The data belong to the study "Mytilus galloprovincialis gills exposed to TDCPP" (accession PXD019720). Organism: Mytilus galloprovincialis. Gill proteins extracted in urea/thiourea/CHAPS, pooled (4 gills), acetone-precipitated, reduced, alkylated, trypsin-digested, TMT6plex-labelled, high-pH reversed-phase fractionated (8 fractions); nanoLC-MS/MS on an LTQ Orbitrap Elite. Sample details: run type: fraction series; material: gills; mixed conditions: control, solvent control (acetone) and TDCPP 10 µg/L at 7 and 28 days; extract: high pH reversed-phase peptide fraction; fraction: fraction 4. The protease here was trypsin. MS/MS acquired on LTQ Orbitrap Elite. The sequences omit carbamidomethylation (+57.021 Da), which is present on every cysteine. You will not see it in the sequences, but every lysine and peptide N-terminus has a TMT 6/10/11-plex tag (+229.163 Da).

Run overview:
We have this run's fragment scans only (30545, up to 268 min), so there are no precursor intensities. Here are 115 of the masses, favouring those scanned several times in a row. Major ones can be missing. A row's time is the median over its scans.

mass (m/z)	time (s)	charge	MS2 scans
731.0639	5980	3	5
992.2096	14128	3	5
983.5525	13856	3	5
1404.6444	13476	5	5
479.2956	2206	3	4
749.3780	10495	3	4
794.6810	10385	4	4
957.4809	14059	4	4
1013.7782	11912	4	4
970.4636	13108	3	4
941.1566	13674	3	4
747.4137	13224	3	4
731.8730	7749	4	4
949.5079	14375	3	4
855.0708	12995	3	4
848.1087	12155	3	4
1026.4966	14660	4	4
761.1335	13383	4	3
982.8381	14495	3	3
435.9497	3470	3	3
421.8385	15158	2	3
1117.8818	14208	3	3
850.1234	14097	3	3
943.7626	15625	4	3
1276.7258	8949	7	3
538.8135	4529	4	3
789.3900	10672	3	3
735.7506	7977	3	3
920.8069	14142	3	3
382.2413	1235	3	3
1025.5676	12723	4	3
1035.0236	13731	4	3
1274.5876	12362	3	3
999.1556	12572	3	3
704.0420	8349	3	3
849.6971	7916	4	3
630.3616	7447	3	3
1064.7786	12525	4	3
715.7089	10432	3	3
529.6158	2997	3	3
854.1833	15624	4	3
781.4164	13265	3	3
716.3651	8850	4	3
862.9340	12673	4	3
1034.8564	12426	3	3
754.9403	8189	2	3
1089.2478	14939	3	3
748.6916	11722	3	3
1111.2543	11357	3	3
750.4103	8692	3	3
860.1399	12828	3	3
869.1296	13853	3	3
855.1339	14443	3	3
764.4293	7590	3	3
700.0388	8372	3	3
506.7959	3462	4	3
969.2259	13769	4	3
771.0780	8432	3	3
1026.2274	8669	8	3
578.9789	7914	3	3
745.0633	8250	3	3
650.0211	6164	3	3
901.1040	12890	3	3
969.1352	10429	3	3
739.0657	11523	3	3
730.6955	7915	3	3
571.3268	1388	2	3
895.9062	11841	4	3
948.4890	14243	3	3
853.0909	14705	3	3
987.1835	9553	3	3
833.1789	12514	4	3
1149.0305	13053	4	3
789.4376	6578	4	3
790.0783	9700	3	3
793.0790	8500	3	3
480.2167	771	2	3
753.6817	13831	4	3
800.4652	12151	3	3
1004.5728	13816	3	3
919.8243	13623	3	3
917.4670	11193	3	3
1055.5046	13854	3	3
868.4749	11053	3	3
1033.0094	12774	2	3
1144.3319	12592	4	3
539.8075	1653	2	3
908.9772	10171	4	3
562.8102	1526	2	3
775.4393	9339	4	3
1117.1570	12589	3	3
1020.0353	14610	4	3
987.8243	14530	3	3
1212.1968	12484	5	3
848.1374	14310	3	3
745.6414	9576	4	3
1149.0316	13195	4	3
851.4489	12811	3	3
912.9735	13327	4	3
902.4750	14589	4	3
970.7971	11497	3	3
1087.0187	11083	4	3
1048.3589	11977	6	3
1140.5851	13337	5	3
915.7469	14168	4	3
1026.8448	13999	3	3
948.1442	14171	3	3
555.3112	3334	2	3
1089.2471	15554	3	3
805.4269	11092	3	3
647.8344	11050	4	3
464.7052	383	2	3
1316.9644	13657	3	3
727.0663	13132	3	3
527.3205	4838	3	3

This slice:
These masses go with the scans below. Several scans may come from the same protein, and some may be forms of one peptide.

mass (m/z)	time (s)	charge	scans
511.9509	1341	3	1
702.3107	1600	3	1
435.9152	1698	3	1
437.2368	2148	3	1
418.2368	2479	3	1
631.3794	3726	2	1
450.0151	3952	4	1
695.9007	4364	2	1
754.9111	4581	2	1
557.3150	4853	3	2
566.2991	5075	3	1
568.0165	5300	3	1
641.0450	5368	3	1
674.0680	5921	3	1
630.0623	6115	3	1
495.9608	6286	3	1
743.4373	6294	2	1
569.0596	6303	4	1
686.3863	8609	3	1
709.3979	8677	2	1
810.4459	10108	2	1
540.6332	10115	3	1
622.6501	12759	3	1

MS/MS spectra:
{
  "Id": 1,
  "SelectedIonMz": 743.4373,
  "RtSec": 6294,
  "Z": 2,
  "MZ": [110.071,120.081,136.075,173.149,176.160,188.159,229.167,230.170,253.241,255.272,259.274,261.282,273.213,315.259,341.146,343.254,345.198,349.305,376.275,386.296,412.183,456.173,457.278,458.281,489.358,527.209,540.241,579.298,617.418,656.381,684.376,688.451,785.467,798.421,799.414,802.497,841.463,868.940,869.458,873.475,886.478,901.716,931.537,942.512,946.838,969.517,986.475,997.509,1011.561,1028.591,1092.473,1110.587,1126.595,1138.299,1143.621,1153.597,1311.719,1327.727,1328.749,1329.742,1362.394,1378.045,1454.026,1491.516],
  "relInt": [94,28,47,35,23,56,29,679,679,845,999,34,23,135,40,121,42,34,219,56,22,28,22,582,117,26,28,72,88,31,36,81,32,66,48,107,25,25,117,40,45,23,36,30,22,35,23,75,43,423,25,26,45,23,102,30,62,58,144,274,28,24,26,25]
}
Assigned peaks:
376.275,y1
489.358,y2
617.418,y3
688.451,y4
802.497,y5
931.537,y6
1028.591,y7
1143.621,y8
343.254,b1
458.281,b2
684.376,b4
798.421,b5
869.458,b6
997.509,b7
1110.587,b8
785.467,y5-NH3
1011.561,y7-NH3
1126.595,y8-NH3
315.259,a1
656.381,a4
841.463,a6
969.517,a7
341.146,int PEN
412.183,int PENA
456.173,int DPEN
540.241,int PENAQ
230.170,tag ion
Best candidate: IDPENAQLK
P(correct): 0.99
Protein: Stress-induced-phosphoprotein 1 (MGAL_10B006565, A0A8B6HJH3)

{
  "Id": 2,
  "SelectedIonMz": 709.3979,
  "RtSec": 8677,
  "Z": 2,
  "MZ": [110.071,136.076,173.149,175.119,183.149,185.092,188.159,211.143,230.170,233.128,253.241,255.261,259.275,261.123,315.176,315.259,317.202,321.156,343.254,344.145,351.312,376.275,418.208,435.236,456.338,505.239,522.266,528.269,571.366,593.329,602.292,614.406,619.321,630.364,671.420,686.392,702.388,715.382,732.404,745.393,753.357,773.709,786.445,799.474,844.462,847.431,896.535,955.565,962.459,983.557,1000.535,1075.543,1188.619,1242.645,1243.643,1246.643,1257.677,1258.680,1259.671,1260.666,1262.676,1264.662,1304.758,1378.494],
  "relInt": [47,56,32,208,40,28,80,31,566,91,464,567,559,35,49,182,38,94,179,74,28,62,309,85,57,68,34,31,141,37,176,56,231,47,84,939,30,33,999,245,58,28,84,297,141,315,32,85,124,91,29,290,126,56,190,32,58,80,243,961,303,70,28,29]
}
Assigned peaks:
175.119,y1
435.236,y3
522.266,y4
619.321,y5
732.404,y6
847.431,y7
962.459,y8
1075.543,y9
343.254,b1
456.338,b2
571.366,b3
686.392,b4
799.474,b5
896.535,b6
983.557,b7
321.156,y2-NH3
418.208,y3-NH3
505.239,y4-NH3
602.292,y5-NH3
715.382,y6-NH3
315.259,a1
955.565,a7
183.149,int IP-CO
185.092,int PS
211.143,int IP
233.128,int PY-CO
261.123,int PY
344.145,int IDD
136.076,imm. Y
230.170,tag ion
Best candidate: IIDDIPSPYR
P(correct): 0.99
Protein: Ig-like domain-containing protein (MGAL_10B063123, A0A8B6C7W9)

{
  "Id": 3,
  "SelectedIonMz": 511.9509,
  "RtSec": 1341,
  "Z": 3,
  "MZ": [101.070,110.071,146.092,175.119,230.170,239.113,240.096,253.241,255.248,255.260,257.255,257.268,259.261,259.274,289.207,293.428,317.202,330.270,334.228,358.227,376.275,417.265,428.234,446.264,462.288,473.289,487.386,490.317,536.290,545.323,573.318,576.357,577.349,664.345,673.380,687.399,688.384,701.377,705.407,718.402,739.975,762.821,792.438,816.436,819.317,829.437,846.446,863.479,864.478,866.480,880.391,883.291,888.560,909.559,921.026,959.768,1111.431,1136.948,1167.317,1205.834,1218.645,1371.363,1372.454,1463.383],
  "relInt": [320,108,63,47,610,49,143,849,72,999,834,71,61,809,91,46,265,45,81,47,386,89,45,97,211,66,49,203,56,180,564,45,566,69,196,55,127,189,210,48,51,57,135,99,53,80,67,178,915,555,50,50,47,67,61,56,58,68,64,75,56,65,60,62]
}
Assigned peaks:
376.275,y1
490.317,y2
577.349,y3
705.407,y4
317.202,b1
573.318,b3
701.377,b4
829.437,b5
473.289,y2-NH3
687.399,y4-H2O
688.384,y4-NH3
816.436,y5-NH3
536.290,y7-H2O++
428.234,b2-NH3
289.207,a1
417.265,a2
545.323,a3
673.380,a4
101.070,imm. Q
230.170,tag ion
Best candidate: SQQQQQSNK
P(correct): 0.99
Protein: Calmodulin-like protein 3 (MGAL_10B066646, A0A8B6C2M7)

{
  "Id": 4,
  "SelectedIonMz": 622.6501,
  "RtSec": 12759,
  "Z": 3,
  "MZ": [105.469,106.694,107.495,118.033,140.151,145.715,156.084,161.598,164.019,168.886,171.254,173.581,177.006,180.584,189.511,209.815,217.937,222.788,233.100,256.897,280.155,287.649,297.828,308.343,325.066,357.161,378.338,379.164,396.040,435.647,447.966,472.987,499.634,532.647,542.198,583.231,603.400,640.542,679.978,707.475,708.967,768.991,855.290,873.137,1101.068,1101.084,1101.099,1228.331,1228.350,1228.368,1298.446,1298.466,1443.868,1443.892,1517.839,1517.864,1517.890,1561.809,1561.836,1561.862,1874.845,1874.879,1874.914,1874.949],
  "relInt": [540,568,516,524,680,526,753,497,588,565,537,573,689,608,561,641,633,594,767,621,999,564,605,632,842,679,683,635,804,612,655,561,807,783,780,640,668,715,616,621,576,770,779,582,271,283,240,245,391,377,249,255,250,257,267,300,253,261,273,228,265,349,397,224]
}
Assigned peaks: no assignments
Best candidate: unassigned

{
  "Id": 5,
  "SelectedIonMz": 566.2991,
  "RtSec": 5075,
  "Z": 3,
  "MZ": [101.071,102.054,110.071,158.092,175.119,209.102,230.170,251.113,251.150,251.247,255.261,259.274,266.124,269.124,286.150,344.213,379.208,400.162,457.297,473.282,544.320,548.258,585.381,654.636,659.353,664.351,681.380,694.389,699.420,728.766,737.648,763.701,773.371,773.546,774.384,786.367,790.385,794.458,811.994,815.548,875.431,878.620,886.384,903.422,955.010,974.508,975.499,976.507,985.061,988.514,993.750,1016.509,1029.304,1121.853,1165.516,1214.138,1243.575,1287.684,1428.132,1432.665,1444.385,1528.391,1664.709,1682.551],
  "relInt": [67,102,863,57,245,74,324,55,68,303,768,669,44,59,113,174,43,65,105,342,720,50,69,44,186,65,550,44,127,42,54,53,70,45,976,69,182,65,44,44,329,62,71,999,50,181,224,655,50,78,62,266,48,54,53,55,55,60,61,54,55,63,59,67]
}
Assigned peaks:
175.119,y1
473.282,y4
681.380,y6
794.458,y7
344.213,b1
457.297,b2
544.320,b3
659.353,b4
774.384,b5
903.422,b6
1016.509,b7
158.092,y1-NH3
286.150,y2-NH3
664.351,y6-NH3
875.431,a6
988.514,a7
209.102,int HA
251.150,int IH
266.124,int HAG
379.208,int IHAG
101.071,imm. Q
102.054,imm. E
110.071,imm. H
230.170,tag ion
Best candidate: NLSDDEIHAGLQR
P(correct): 0.99
Protein: non-specific serine/threonine protein kinase (MGAL_10B094102, A0A8B6HFZ0)

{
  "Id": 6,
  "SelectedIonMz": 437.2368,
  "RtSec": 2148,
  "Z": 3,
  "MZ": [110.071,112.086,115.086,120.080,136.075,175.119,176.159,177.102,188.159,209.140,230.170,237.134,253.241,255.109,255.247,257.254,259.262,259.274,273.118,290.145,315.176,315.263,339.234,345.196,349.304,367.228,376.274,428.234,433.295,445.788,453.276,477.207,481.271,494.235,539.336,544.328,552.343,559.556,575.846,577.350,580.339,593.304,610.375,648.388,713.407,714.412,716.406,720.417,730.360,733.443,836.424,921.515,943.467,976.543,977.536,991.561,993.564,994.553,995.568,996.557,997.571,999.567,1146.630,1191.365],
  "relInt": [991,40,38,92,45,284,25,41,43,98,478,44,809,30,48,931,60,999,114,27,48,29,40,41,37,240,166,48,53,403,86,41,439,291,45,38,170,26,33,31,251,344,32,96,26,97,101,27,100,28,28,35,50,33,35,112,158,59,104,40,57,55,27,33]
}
Assigned peaks:
175.119,y1
290.145,y2
494.235,y4
593.304,y5
730.360,y6
943.467,y8
367.228,b1
481.271,b2
580.339,b3
273.118,y2-NH3
477.207,y4-NH3
339.234,a1
453.276,a2
552.343,a3
110.071,imm. H
112.086,imm. R-NH3
120.080,imm. F
230.170,tag ion
Best candidate: HNVHVGFDR
P(correct): 0.99
Protein: non-specific serine/threonine protein kinase (MGAL_10B094102, A0A8B6HFZ0)

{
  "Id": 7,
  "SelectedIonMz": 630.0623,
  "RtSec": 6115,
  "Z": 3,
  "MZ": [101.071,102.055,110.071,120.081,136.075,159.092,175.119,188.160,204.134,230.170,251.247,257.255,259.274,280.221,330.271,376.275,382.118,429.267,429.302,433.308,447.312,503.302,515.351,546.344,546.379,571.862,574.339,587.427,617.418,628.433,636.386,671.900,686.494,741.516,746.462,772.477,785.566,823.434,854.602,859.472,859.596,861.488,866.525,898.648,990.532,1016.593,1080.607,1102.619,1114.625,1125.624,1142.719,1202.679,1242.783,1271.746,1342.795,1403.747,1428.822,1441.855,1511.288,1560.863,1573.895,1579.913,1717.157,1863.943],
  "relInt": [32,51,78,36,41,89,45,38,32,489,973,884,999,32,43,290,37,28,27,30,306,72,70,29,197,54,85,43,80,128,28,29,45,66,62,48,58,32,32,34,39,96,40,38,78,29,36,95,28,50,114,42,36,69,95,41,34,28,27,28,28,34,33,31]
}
Assigned peaks:
376.275,y1
447.312,y2
546.379,y3
617.418,y4
746.462,y5
861.488,y6
990.532,y7
1202.679,y9
587.427,b1
686.494,b2
785.566,b3
898.648,b4
1142.719,b6
571.862,b6++
1271.746,b7
636.386,b7++
1342.795,b8
671.900,b8++
1441.855,b9
429.302,y2-H2O
102.055,imm. E
230.170,tag ion
Best candidate: KVVLEDEAVAK
P(correct): 0.99
Protein: Dynein heavy chain, axonemal (MGAL_10B071738, A0A8B6E1I1)

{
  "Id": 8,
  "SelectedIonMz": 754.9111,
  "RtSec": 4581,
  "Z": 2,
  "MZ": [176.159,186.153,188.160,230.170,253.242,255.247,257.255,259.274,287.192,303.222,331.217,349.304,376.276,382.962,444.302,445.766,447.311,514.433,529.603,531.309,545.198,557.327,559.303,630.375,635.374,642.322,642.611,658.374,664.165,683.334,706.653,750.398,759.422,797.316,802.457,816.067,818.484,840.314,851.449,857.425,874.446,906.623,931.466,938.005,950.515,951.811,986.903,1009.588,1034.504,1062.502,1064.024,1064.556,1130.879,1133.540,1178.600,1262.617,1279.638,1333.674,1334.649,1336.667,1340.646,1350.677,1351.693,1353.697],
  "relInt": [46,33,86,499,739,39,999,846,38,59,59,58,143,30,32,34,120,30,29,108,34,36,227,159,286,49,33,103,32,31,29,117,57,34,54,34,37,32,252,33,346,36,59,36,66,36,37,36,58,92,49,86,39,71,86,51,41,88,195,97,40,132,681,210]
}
Assigned peaks:
376.276,y1
447.311,y2
635.374,y4
750.398,y5
851.449,y6
950.515,y7
1064.556,y8
1178.600,y9
331.217,b1
559.303,b3
658.374,b4
759.422,b5
874.446,b6
931.466,b7
1062.502,b8
1133.540,b9
857.425,b6-NH3
303.222,a1
531.309,a3
630.375,a4
230.170,tag ion
Best candidate: TNNVTDGMAK
P(correct): 0.99
Protein: non-specific serine/threonine protein kinase (MGAL_10B094102, A0A8B6HFZ0)

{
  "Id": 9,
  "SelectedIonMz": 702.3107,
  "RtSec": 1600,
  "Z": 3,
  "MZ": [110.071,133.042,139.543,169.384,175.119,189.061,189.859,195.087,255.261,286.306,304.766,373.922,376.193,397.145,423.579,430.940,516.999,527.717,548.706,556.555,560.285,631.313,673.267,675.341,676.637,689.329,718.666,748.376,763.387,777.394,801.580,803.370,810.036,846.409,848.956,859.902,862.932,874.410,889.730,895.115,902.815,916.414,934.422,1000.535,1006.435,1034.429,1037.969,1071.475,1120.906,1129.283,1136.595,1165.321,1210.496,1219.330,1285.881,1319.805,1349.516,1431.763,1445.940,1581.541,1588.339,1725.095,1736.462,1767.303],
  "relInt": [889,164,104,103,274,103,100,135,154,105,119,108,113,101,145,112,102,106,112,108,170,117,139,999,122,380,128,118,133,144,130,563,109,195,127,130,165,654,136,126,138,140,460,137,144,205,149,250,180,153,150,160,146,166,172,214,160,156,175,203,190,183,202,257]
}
Assigned peaks:
175.119,y1
675.341,y7
934.422,y10
1071.475,y11
560.285,b3
689.329,b4
803.370,b5
874.410,b6
1034.429,b7
916.414,y10-H2O
1210.496,b9-H2O
846.409,a6
195.087,int HG
397.145,int HGSD
110.071,imm. H
133.042,imm. C(cam)
Best candidate: DNTENACHGSDSTTS[Dehydrated]AAR
P(correct): 0.10
Other possibilities: DNTENACHGSDS[Dehydrated]TTSAAR (0.10); DNTENACHGSDST[Dehydrated]TSAAR (0.05); DNTENACHGSDSTT[Dehydrated]SAAR (0.05)
Protein: Nucleoside-diphosphate kinase (MGAL_10B068071, A0A8B6C6M3), if the peptide is right

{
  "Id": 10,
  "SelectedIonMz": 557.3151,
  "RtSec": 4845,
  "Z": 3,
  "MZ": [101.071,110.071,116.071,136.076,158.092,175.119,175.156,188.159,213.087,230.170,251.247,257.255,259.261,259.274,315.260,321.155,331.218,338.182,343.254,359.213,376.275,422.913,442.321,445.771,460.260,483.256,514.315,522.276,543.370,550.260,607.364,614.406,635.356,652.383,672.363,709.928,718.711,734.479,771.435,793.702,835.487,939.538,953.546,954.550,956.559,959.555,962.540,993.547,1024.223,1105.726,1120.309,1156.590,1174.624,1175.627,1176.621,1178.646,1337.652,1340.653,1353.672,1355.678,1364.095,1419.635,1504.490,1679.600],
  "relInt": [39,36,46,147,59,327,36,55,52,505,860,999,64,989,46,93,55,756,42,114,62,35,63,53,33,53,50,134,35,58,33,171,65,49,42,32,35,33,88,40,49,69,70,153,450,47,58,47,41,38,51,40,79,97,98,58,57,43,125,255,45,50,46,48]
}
Assigned peaks:
175.119,y1
338.182,y2
550.260,y4
359.213,b1
522.276,b2
635.356,b3
158.092,y1-NH3
321.155,y2-NH3
331.218,a1
607.364,a3
101.071,imm. Q
136.076,imm. Y
230.170,tag ion
Best candidate: EYLKQPDYR
P(correct): 0.85
Protein: Stress-induced-phosphoprotein 1 (MGAL_10B006565, A0A8B6HJH3)

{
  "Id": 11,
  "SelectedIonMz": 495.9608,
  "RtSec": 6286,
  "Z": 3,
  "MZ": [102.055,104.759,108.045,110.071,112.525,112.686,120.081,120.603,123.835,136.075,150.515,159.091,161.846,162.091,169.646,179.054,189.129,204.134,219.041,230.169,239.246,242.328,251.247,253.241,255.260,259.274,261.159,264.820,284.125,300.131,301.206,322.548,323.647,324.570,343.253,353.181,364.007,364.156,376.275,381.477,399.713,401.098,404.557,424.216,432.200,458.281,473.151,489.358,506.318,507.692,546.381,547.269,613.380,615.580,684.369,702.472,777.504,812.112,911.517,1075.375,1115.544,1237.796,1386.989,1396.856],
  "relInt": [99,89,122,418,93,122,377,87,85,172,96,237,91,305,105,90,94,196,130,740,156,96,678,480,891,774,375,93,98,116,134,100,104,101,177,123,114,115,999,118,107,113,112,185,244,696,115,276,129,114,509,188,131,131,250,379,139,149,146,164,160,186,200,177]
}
Same neutral mass as scan 1, in a different charge state and at about the same time. The peaks in common include scan 1's b1, b2, b4, y1 and y2.
Assigned peaks:
376.275,y1
489.358,y2
343.253,b1
458.281,b2
684.369,b4
102.055,imm. E
230.169,tag ion
Best candidate: IDPENAQLK
P(correct): 0.98
Protein: Stress-induced-phosphoprotein 1 (MGAL_10B006565, A0A8B6HJH3)

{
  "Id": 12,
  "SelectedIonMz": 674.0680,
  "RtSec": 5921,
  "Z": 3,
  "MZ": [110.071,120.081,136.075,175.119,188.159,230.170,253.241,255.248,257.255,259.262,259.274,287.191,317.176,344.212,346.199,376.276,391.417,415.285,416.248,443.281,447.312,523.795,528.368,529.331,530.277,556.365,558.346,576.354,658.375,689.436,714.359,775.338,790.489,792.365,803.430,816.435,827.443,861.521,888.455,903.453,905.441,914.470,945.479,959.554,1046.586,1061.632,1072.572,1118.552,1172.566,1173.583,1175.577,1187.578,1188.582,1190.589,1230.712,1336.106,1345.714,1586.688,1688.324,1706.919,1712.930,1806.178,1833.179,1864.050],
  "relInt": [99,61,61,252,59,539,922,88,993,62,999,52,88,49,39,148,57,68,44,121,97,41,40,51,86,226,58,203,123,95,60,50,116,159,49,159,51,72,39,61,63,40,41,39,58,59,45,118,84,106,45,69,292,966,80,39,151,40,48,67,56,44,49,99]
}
Assigned peaks:
376.276,y1
447.312,y2
576.354,y3
689.436,y4
790.489,y5
861.521,y6
1061.632,y8
959.554,b4
1046.586,b5
523.795,b5++
1230.712,b7
558.346,y3-H2O
230.170,tag ion
Best candidate: EKQDSLATIEAK
P(correct): 0.90
Protein: Dynein heavy chain, axonemal (MGAL_10B071738, A0A8B6E1I1)
Further peaks fit a co-eluting peptide: GNEPSISWAR (2+), giving y1 175.119, b3 530.277, b5 714.359, y7 816.435, b6 827.443, b7 914.470, y8 945.479

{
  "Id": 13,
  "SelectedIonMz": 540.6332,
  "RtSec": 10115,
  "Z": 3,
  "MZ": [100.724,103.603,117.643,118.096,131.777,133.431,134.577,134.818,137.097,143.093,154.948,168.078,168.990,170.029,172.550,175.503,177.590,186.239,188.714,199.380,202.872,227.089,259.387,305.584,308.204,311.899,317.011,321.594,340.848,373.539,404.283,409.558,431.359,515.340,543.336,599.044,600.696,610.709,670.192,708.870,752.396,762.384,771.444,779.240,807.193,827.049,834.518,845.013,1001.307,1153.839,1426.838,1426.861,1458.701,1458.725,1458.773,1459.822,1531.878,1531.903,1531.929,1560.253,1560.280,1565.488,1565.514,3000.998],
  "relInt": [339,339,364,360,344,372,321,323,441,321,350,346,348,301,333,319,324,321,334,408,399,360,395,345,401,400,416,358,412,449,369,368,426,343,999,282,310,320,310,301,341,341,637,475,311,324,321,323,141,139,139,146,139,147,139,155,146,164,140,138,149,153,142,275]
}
Assigned peaks:
752.396,y6
543.336,b3
771.444,b5
515.340,a3
Best candidate: AIELDPTDITFR
P(correct): 0.90
Protein: Stress-induced-phosphoprotein 1 (MGAL_10B006565, A0A8B6HJH3)

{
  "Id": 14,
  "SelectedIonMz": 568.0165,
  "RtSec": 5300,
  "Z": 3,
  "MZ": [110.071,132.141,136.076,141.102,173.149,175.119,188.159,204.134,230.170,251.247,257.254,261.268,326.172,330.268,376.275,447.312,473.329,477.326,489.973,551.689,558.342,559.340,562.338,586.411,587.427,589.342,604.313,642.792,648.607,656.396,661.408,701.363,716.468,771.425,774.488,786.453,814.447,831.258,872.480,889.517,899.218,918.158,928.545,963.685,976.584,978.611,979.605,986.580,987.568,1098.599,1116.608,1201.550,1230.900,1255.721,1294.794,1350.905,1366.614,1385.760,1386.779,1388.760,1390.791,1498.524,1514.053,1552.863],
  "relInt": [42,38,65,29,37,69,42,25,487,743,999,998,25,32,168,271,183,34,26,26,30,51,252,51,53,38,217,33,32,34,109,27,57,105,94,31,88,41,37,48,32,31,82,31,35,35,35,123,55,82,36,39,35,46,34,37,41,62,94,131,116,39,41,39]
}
Assigned peaks:
376.275,y1
447.312,y2
562.338,y3
661.408,y4
774.488,y5
889.517,y6
986.580,y7
587.427,b1
716.468,b2
928.545,b4
1255.721,b7
872.480,y6-NH3
1098.599,y8-NH3
326.172,int PDL
230.170,tag ion
Best candidate: KEPDLVDAK
P(correct): 0.99
Protein: Protein glucosyltransferase (MGAL_10B071040, A0A8B6G5B1)

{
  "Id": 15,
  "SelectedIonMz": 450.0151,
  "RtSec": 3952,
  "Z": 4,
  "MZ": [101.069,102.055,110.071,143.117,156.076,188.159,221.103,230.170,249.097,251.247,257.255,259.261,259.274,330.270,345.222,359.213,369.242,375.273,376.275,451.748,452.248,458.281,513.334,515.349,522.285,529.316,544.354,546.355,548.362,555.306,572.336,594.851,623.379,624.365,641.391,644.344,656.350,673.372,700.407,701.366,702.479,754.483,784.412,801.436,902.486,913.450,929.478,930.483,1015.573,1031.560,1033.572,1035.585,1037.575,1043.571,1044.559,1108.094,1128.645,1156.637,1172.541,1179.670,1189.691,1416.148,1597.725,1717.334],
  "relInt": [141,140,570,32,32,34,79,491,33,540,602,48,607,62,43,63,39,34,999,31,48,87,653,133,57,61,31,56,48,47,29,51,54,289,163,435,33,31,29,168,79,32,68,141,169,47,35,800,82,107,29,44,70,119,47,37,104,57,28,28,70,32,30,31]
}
Assigned peaks:
376.275,y1
513.334,y2
641.391,y3
754.483,y4
572.336,b3
673.372,b4
801.436,b5
930.483,b6
1043.571,b7
522.285,b7++
1156.637,b8
623.379,y3-H2O
624.365,y3-NH3
555.306,b3-NH3
656.350,b4-NH3
784.412,b5-NH3
913.450,b6-NH3
902.486,a6
1015.573,a7
101.069,imm. Q
102.055,imm. E
110.071,imm. H
230.170,tag ion
Best candidate: RADTQELLQHK
P(correct): 0.99
Protein: non-specific serine/threonine protein kinase (MGAL_10B094102, A0A8B6HFZ0)

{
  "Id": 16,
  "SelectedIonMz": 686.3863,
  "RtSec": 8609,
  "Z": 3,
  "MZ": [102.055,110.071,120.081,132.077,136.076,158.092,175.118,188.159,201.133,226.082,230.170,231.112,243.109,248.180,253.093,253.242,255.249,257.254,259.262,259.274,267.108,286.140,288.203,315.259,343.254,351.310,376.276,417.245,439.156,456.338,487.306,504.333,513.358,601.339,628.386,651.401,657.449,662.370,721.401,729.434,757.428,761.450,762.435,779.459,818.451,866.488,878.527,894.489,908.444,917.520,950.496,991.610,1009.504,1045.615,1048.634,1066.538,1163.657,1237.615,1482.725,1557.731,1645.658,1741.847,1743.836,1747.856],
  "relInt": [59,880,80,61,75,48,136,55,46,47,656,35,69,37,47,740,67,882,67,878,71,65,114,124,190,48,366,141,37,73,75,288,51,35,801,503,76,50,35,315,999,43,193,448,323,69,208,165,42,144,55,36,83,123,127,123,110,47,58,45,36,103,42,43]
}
Assigned peaks:
376.276,y1
504.333,y2
651.401,y3
779.459,y4
878.527,y5
991.610,y6
1048.634,y7
1163.657,y8
343.254,b1
456.338,b2
513.358,b3
628.386,b4
757.428,b5
894.489,b6
1066.538,b8
487.306,y2-NH3
761.450,y4-H2O
762.435,y4-NH3
315.259,a1
729.434,a5
866.488,a6
253.093,int HN[Deamidated]
267.108,int EH
286.140,int LGD
439.156,int GDEH
102.055,imm. E
110.071,imm. H
120.081,imm. F
230.170,tag ion
Best candidate: ILGDEHN[Deamidated]GLVQFQK
P(correct): 0.99
Protein: Methyltransferase domain-containing protein (MGAL_10B077778, A0A8B6DHM6)

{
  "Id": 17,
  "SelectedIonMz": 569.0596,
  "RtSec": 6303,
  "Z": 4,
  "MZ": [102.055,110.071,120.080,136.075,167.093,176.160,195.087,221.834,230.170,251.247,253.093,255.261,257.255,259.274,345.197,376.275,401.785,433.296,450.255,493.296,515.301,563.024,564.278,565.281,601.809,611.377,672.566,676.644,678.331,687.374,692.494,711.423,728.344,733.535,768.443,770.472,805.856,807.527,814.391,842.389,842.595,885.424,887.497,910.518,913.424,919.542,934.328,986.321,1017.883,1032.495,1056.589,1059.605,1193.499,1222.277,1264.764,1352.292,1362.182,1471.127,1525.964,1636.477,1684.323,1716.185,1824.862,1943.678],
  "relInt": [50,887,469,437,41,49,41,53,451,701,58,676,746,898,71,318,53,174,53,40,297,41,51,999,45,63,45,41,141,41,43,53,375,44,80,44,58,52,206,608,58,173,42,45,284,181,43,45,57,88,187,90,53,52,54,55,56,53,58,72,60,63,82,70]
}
Assigned peaks:
376.275,y1
733.535,y2
450.255,b2
565.281,b3
728.344,b4
842.389,b5
913.424,b6
814.391,a5
885.424,a6
110.071,imm. H
120.080,imm. F
136.075,imm. Y
230.170,tag ion
Best candidate: GYDYNAFHDDIKK
P(correct): 0.99
Protein: Dynein heavy chain, axonemal (MGAL_10B071738, A0A8B6E1I1)

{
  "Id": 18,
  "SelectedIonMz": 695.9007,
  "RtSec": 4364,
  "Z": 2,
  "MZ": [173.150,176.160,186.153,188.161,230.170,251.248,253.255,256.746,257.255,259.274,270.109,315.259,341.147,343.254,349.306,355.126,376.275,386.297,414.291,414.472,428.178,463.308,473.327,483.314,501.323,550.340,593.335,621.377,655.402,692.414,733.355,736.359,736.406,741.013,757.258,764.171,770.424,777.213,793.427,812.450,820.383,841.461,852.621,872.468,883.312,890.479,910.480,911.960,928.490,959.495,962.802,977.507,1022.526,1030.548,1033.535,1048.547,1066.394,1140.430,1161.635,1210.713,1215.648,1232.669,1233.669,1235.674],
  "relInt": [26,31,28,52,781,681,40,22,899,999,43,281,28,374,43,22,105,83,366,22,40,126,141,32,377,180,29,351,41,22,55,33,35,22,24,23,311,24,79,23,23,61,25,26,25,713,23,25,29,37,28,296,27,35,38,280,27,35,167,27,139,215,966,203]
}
Assigned peaks:
376.275,y1
463.308,y2
550.340,y3
621.377,y4
736.406,y5
793.427,y6
890.479,y7
977.507,y8
1048.547,y9
343.254,b1
414.291,b2
501.323,b3
655.402,b5
770.424,b6
841.461,b7
928.490,b8
872.468,y7-H2O
959.495,y8-H2O
483.314,b3-H2O
910.480,b8-H2O
315.259,a1
386.297,a2
473.327,a3
270.109,int PGD
341.147,int PGDA
428.178,int PGDAS
230.170,tag ion
Best candidate: LASPGDASSK
P(correct): 0.99
Protein: non-specific serine/threonine protein kinase (MGAL_10B094102, A0A8B6HFZ0)

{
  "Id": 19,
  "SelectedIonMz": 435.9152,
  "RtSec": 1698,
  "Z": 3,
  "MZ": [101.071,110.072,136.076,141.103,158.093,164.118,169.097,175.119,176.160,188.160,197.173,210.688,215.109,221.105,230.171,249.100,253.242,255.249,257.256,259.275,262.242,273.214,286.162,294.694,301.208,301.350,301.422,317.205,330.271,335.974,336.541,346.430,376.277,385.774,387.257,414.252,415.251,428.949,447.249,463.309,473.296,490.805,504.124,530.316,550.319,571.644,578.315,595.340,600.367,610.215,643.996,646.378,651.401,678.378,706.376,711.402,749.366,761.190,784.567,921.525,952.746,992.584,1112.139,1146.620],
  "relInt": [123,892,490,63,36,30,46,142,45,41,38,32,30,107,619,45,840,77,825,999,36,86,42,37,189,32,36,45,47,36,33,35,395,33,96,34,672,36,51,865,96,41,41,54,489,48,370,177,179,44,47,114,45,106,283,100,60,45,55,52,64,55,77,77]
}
Assigned peaks:
376.277,y1
463.309,y2
600.367,y3
301.208,b1
415.251,b2
578.315,b3
706.376,b4
711.402,y4-NH3
273.214,a1
387.257,a2
550.319,a3
678.378,a4
101.071,imm. Q
110.072,imm. H
136.076,imm. Y
230.171,tag ion
Best candidate: ANYQHSK
P(correct): 0.90
Protein: Palmitoyltransferase (MGAL_10B073946, A0A8B6GCR7)

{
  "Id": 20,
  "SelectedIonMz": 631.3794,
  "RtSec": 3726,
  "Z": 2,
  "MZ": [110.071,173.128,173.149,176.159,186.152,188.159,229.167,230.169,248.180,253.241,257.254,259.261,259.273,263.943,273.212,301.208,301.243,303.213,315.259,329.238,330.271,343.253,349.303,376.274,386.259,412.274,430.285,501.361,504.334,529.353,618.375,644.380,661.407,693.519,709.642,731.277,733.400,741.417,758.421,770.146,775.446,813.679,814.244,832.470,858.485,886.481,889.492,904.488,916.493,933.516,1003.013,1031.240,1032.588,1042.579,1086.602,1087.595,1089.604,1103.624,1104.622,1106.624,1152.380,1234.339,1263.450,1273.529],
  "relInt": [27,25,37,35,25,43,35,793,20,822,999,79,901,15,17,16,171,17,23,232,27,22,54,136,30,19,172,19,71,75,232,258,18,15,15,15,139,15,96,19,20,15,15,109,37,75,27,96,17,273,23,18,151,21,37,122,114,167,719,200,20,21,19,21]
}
Assigned peaks:
376.274,y1
504.334,y2
618.375,y3
733.400,y4
832.470,y5
933.516,y6
329.238,b1
430.285,b2
529.353,b3
644.380,b4
758.421,b5
886.481,b6
916.493,y6-NH3
412.274,b2-H2O
301.243,a1
501.361,a3
858.485,a6
230.169,tag ion
Best candidate: VTVDNQK
P(correct): 0.99
Protein: non-specific serine/threonine protein kinase (MGAL_10B094102, A0A8B6HFZ0)

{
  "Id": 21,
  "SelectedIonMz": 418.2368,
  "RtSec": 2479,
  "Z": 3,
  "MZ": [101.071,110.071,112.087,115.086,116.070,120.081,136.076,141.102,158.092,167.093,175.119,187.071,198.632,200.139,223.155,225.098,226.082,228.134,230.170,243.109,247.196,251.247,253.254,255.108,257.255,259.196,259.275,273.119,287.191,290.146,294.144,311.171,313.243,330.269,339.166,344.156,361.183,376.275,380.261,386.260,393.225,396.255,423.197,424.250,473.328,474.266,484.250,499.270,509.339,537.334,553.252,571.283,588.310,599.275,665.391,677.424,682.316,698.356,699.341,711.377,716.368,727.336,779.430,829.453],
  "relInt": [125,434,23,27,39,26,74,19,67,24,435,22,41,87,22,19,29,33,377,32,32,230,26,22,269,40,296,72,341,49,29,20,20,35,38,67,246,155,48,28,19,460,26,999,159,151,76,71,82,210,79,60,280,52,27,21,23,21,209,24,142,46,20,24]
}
Assigned peaks:
175.119,y1
290.146,y2
361.183,y3
474.266,y4
588.310,y5
716.368,y6
829.453,y7
287.191,b1
424.250,b2
537.334,b3
665.391,b4
779.430,b5
158.092,y1-NH3
273.119,y2-NH3
344.156,y3-NH3
571.283,y5-NH3
698.356,y6-H2O
699.341,y6-NH3
259.196,a1
396.255,a2
509.339,a3
187.071,int AD
200.139,int NI-CO
228.134,int NI
243.109,int QN
101.071,imm. Q
110.071,imm. H
112.087,imm. R-NH3
230.170,tag ion
Best candidate: GHLQNIADR
P(correct): 0.99
Protein: Dynein heavy chain, axonemal (MGAL_10B071738, A0A8B6E1I1)

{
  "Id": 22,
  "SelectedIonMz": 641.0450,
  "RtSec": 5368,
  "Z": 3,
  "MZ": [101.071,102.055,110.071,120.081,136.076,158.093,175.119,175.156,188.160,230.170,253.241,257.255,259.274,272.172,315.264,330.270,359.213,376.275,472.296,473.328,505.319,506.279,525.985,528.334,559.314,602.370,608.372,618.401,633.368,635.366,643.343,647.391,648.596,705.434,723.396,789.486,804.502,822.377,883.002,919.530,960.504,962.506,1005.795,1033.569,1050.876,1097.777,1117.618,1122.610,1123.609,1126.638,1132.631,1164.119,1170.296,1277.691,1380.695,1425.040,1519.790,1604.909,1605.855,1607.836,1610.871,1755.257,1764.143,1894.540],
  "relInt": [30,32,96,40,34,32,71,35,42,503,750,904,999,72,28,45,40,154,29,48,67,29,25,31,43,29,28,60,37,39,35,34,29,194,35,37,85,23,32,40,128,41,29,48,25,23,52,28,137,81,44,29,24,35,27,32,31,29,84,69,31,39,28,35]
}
Assigned peaks:
376.275,y1
505.319,y2
618.401,y3
705.434,y4
804.502,y5
919.530,y6
1033.569,y7
1132.631,y8
1604.909,y10
789.486,b3
1117.618,b6
559.314,b6++
635.366,p-NH3+++
102.055,imm. E
230.170,tag ion
Best candidate: SKDVNDVSLEK
P(correct): 0.90
Protein: Calcium/calmodulin-dependent serine protein kinase (MGAL_10B035102, A0A8B6GMN7)

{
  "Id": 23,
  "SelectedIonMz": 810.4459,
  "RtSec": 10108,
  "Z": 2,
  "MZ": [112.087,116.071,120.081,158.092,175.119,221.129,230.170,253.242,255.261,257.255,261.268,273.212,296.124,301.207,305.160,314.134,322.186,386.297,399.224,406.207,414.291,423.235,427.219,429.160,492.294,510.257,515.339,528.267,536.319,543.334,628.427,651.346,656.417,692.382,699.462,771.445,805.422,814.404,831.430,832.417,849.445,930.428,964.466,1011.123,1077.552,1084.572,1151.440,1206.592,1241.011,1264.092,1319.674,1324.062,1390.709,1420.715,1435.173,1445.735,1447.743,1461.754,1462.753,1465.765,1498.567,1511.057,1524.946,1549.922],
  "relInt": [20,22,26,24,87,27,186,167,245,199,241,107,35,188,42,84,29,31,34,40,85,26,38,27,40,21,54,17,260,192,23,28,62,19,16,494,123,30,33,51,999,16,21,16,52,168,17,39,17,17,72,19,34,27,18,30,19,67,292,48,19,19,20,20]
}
Assigned peaks:
175.119,y1
322.186,y2
423.235,y3
536.319,y4
651.346,y5
849.445,y7
964.466,y8
1077.552,y9
1206.592,y10
1319.674,y11
301.207,b1
414.291,b2
543.334,b3
656.417,b4
771.445,b5
1084.572,b8
158.092,y1-NH3
305.160,y2-NH3
406.207,y3-NH3
831.430,y7-H2O
832.417,y7-NH3
273.212,a1
386.297,a2
515.339,a3
628.427,a4
296.124,int DPT-H2O
314.134,int DPT
427.219,int LDPT
429.160,int DPTD
528.267,int PTDIT
112.087,imm. R-NH3
120.081,imm. F
230.170,tag ion
Best candidate: AIELDPTDITFR
P(correct): 0.99
Protein: Stress-induced-phosphoprotein 1 (MGAL_10B006565, A0A8B6HJH3)

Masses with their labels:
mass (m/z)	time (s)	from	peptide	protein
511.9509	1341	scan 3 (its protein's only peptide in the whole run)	SQQQQQSNK	Calmodulin-like protein 3 (A0A8B6C2M7) (rests on one peptide)
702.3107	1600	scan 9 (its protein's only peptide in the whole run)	DNTENACHGSDSTTS[Dehydrated]AAR (only a guess)	Nucleoside-diphosphate kinase (A0A8B6C6M3), if the peptide is right (rests on one peptide)
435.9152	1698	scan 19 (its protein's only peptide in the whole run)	ANYQHSK	Palmitoyltransferase (A0A8B6GCR7) (rests on one peptide)
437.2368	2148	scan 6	HNVHVGFDR	non-specific serine/threonine protein kinase (A0A8B6HFZ0)
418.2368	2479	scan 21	GHLQNIADR	Dynein heavy chain, axonemal (A0A8B6E1I1)
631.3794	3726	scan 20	VTVDNQK	non-specific serine/threonine protein kinase (A0A8B6HFZ0)
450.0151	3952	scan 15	RADTQELLQHK	non-specific serine/threonine protein kinase (A0A8B6HFZ0)
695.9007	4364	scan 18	LASPGDASSK	non-specific serine/threonine protein kinase (A0A8B6HFZ0)
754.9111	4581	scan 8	TNNVTDGMAK	non-specific serine/threonine protein kinase (A0A8B6HFZ0)
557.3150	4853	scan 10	EYLKQPDYR	Stress-induced-phosphoprotein 1 (A0A8B6HJH3)
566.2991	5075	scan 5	NLSDDEIHAGLQR	non-specific serine/threonine protein kinase (A0A8B6HFZ0)
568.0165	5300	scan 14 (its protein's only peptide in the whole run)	KEPDLVDAK	Protein glucosyltransferase (A0A8B6G5B1) (rests on one peptide)
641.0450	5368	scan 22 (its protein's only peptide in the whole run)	SKDVNDVSLEK	Calcium/calmodulin-dependent serine protein kinase (A0A8B6GMN7) (rests on one peptide)
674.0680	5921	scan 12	EKQDSLATIEAK	Dynein heavy chain, axonemal (A0A8B6E1I1)
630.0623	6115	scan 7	KVVLEDEAVAK	Dynein heavy chain, axonemal (A0A8B6E1I1)
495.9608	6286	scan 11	IDPENAQLK	Stress-induced-phosphoprotein 1 (A0A8B6HJH3)
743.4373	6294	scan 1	IDPENAQLK	Stress-induced-phosphoprotein 1 (A0A8B6HJH3)
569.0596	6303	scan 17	GYDYNAFHDDIKK	Dynein heavy chain, axonemal (A0A8B6E1I1)
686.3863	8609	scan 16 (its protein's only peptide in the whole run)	ILGDEHN[Deamidated]GLVQFQK	Methyltransferase domain-containing protein (A0A8B6DHM6) (rests on one peptide)
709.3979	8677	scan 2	IIDDIPSPYR	Ig-like domain-containing protein (A0A8B6C7W9)
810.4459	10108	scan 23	AIELDPTDITFR	Stress-induced-phosphoprotein 1 (A0A8B6HJH3)
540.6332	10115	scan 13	AIELDPTDITFR	Stress-induced-phosphoprotein 1 (A0A8B6HJH3)
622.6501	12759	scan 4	unassigned	-

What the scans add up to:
- Scans 1, 10, 11, 13 and 23: 3 peptides of Stress-induced-phosphoprotein 1 (MGAL_10B006565, A0A8B6HJH3). These scans cover residues 106-114, 154-162 and 268-279 of its 557 residues.
- Scans 5, 6, 8, 15, 18 and 20: 6 peptides of non-specific serine/threonine protein kinase (MGAL_10B094102, A0A8B6HFZ0). These scans cover residues 30-38, 152-168, 188-210 and 452-462 of its 486 residues.
- Scans 7, 12, 17 and 21: 4 peptides of Dynein heavy chain, axonemal (MGAL_10B071738, A0A8B6E1I1). These scans cover residues 2115-2123, 2483-2495, 2753-2763 and 2928-2939 of its 4170 residues.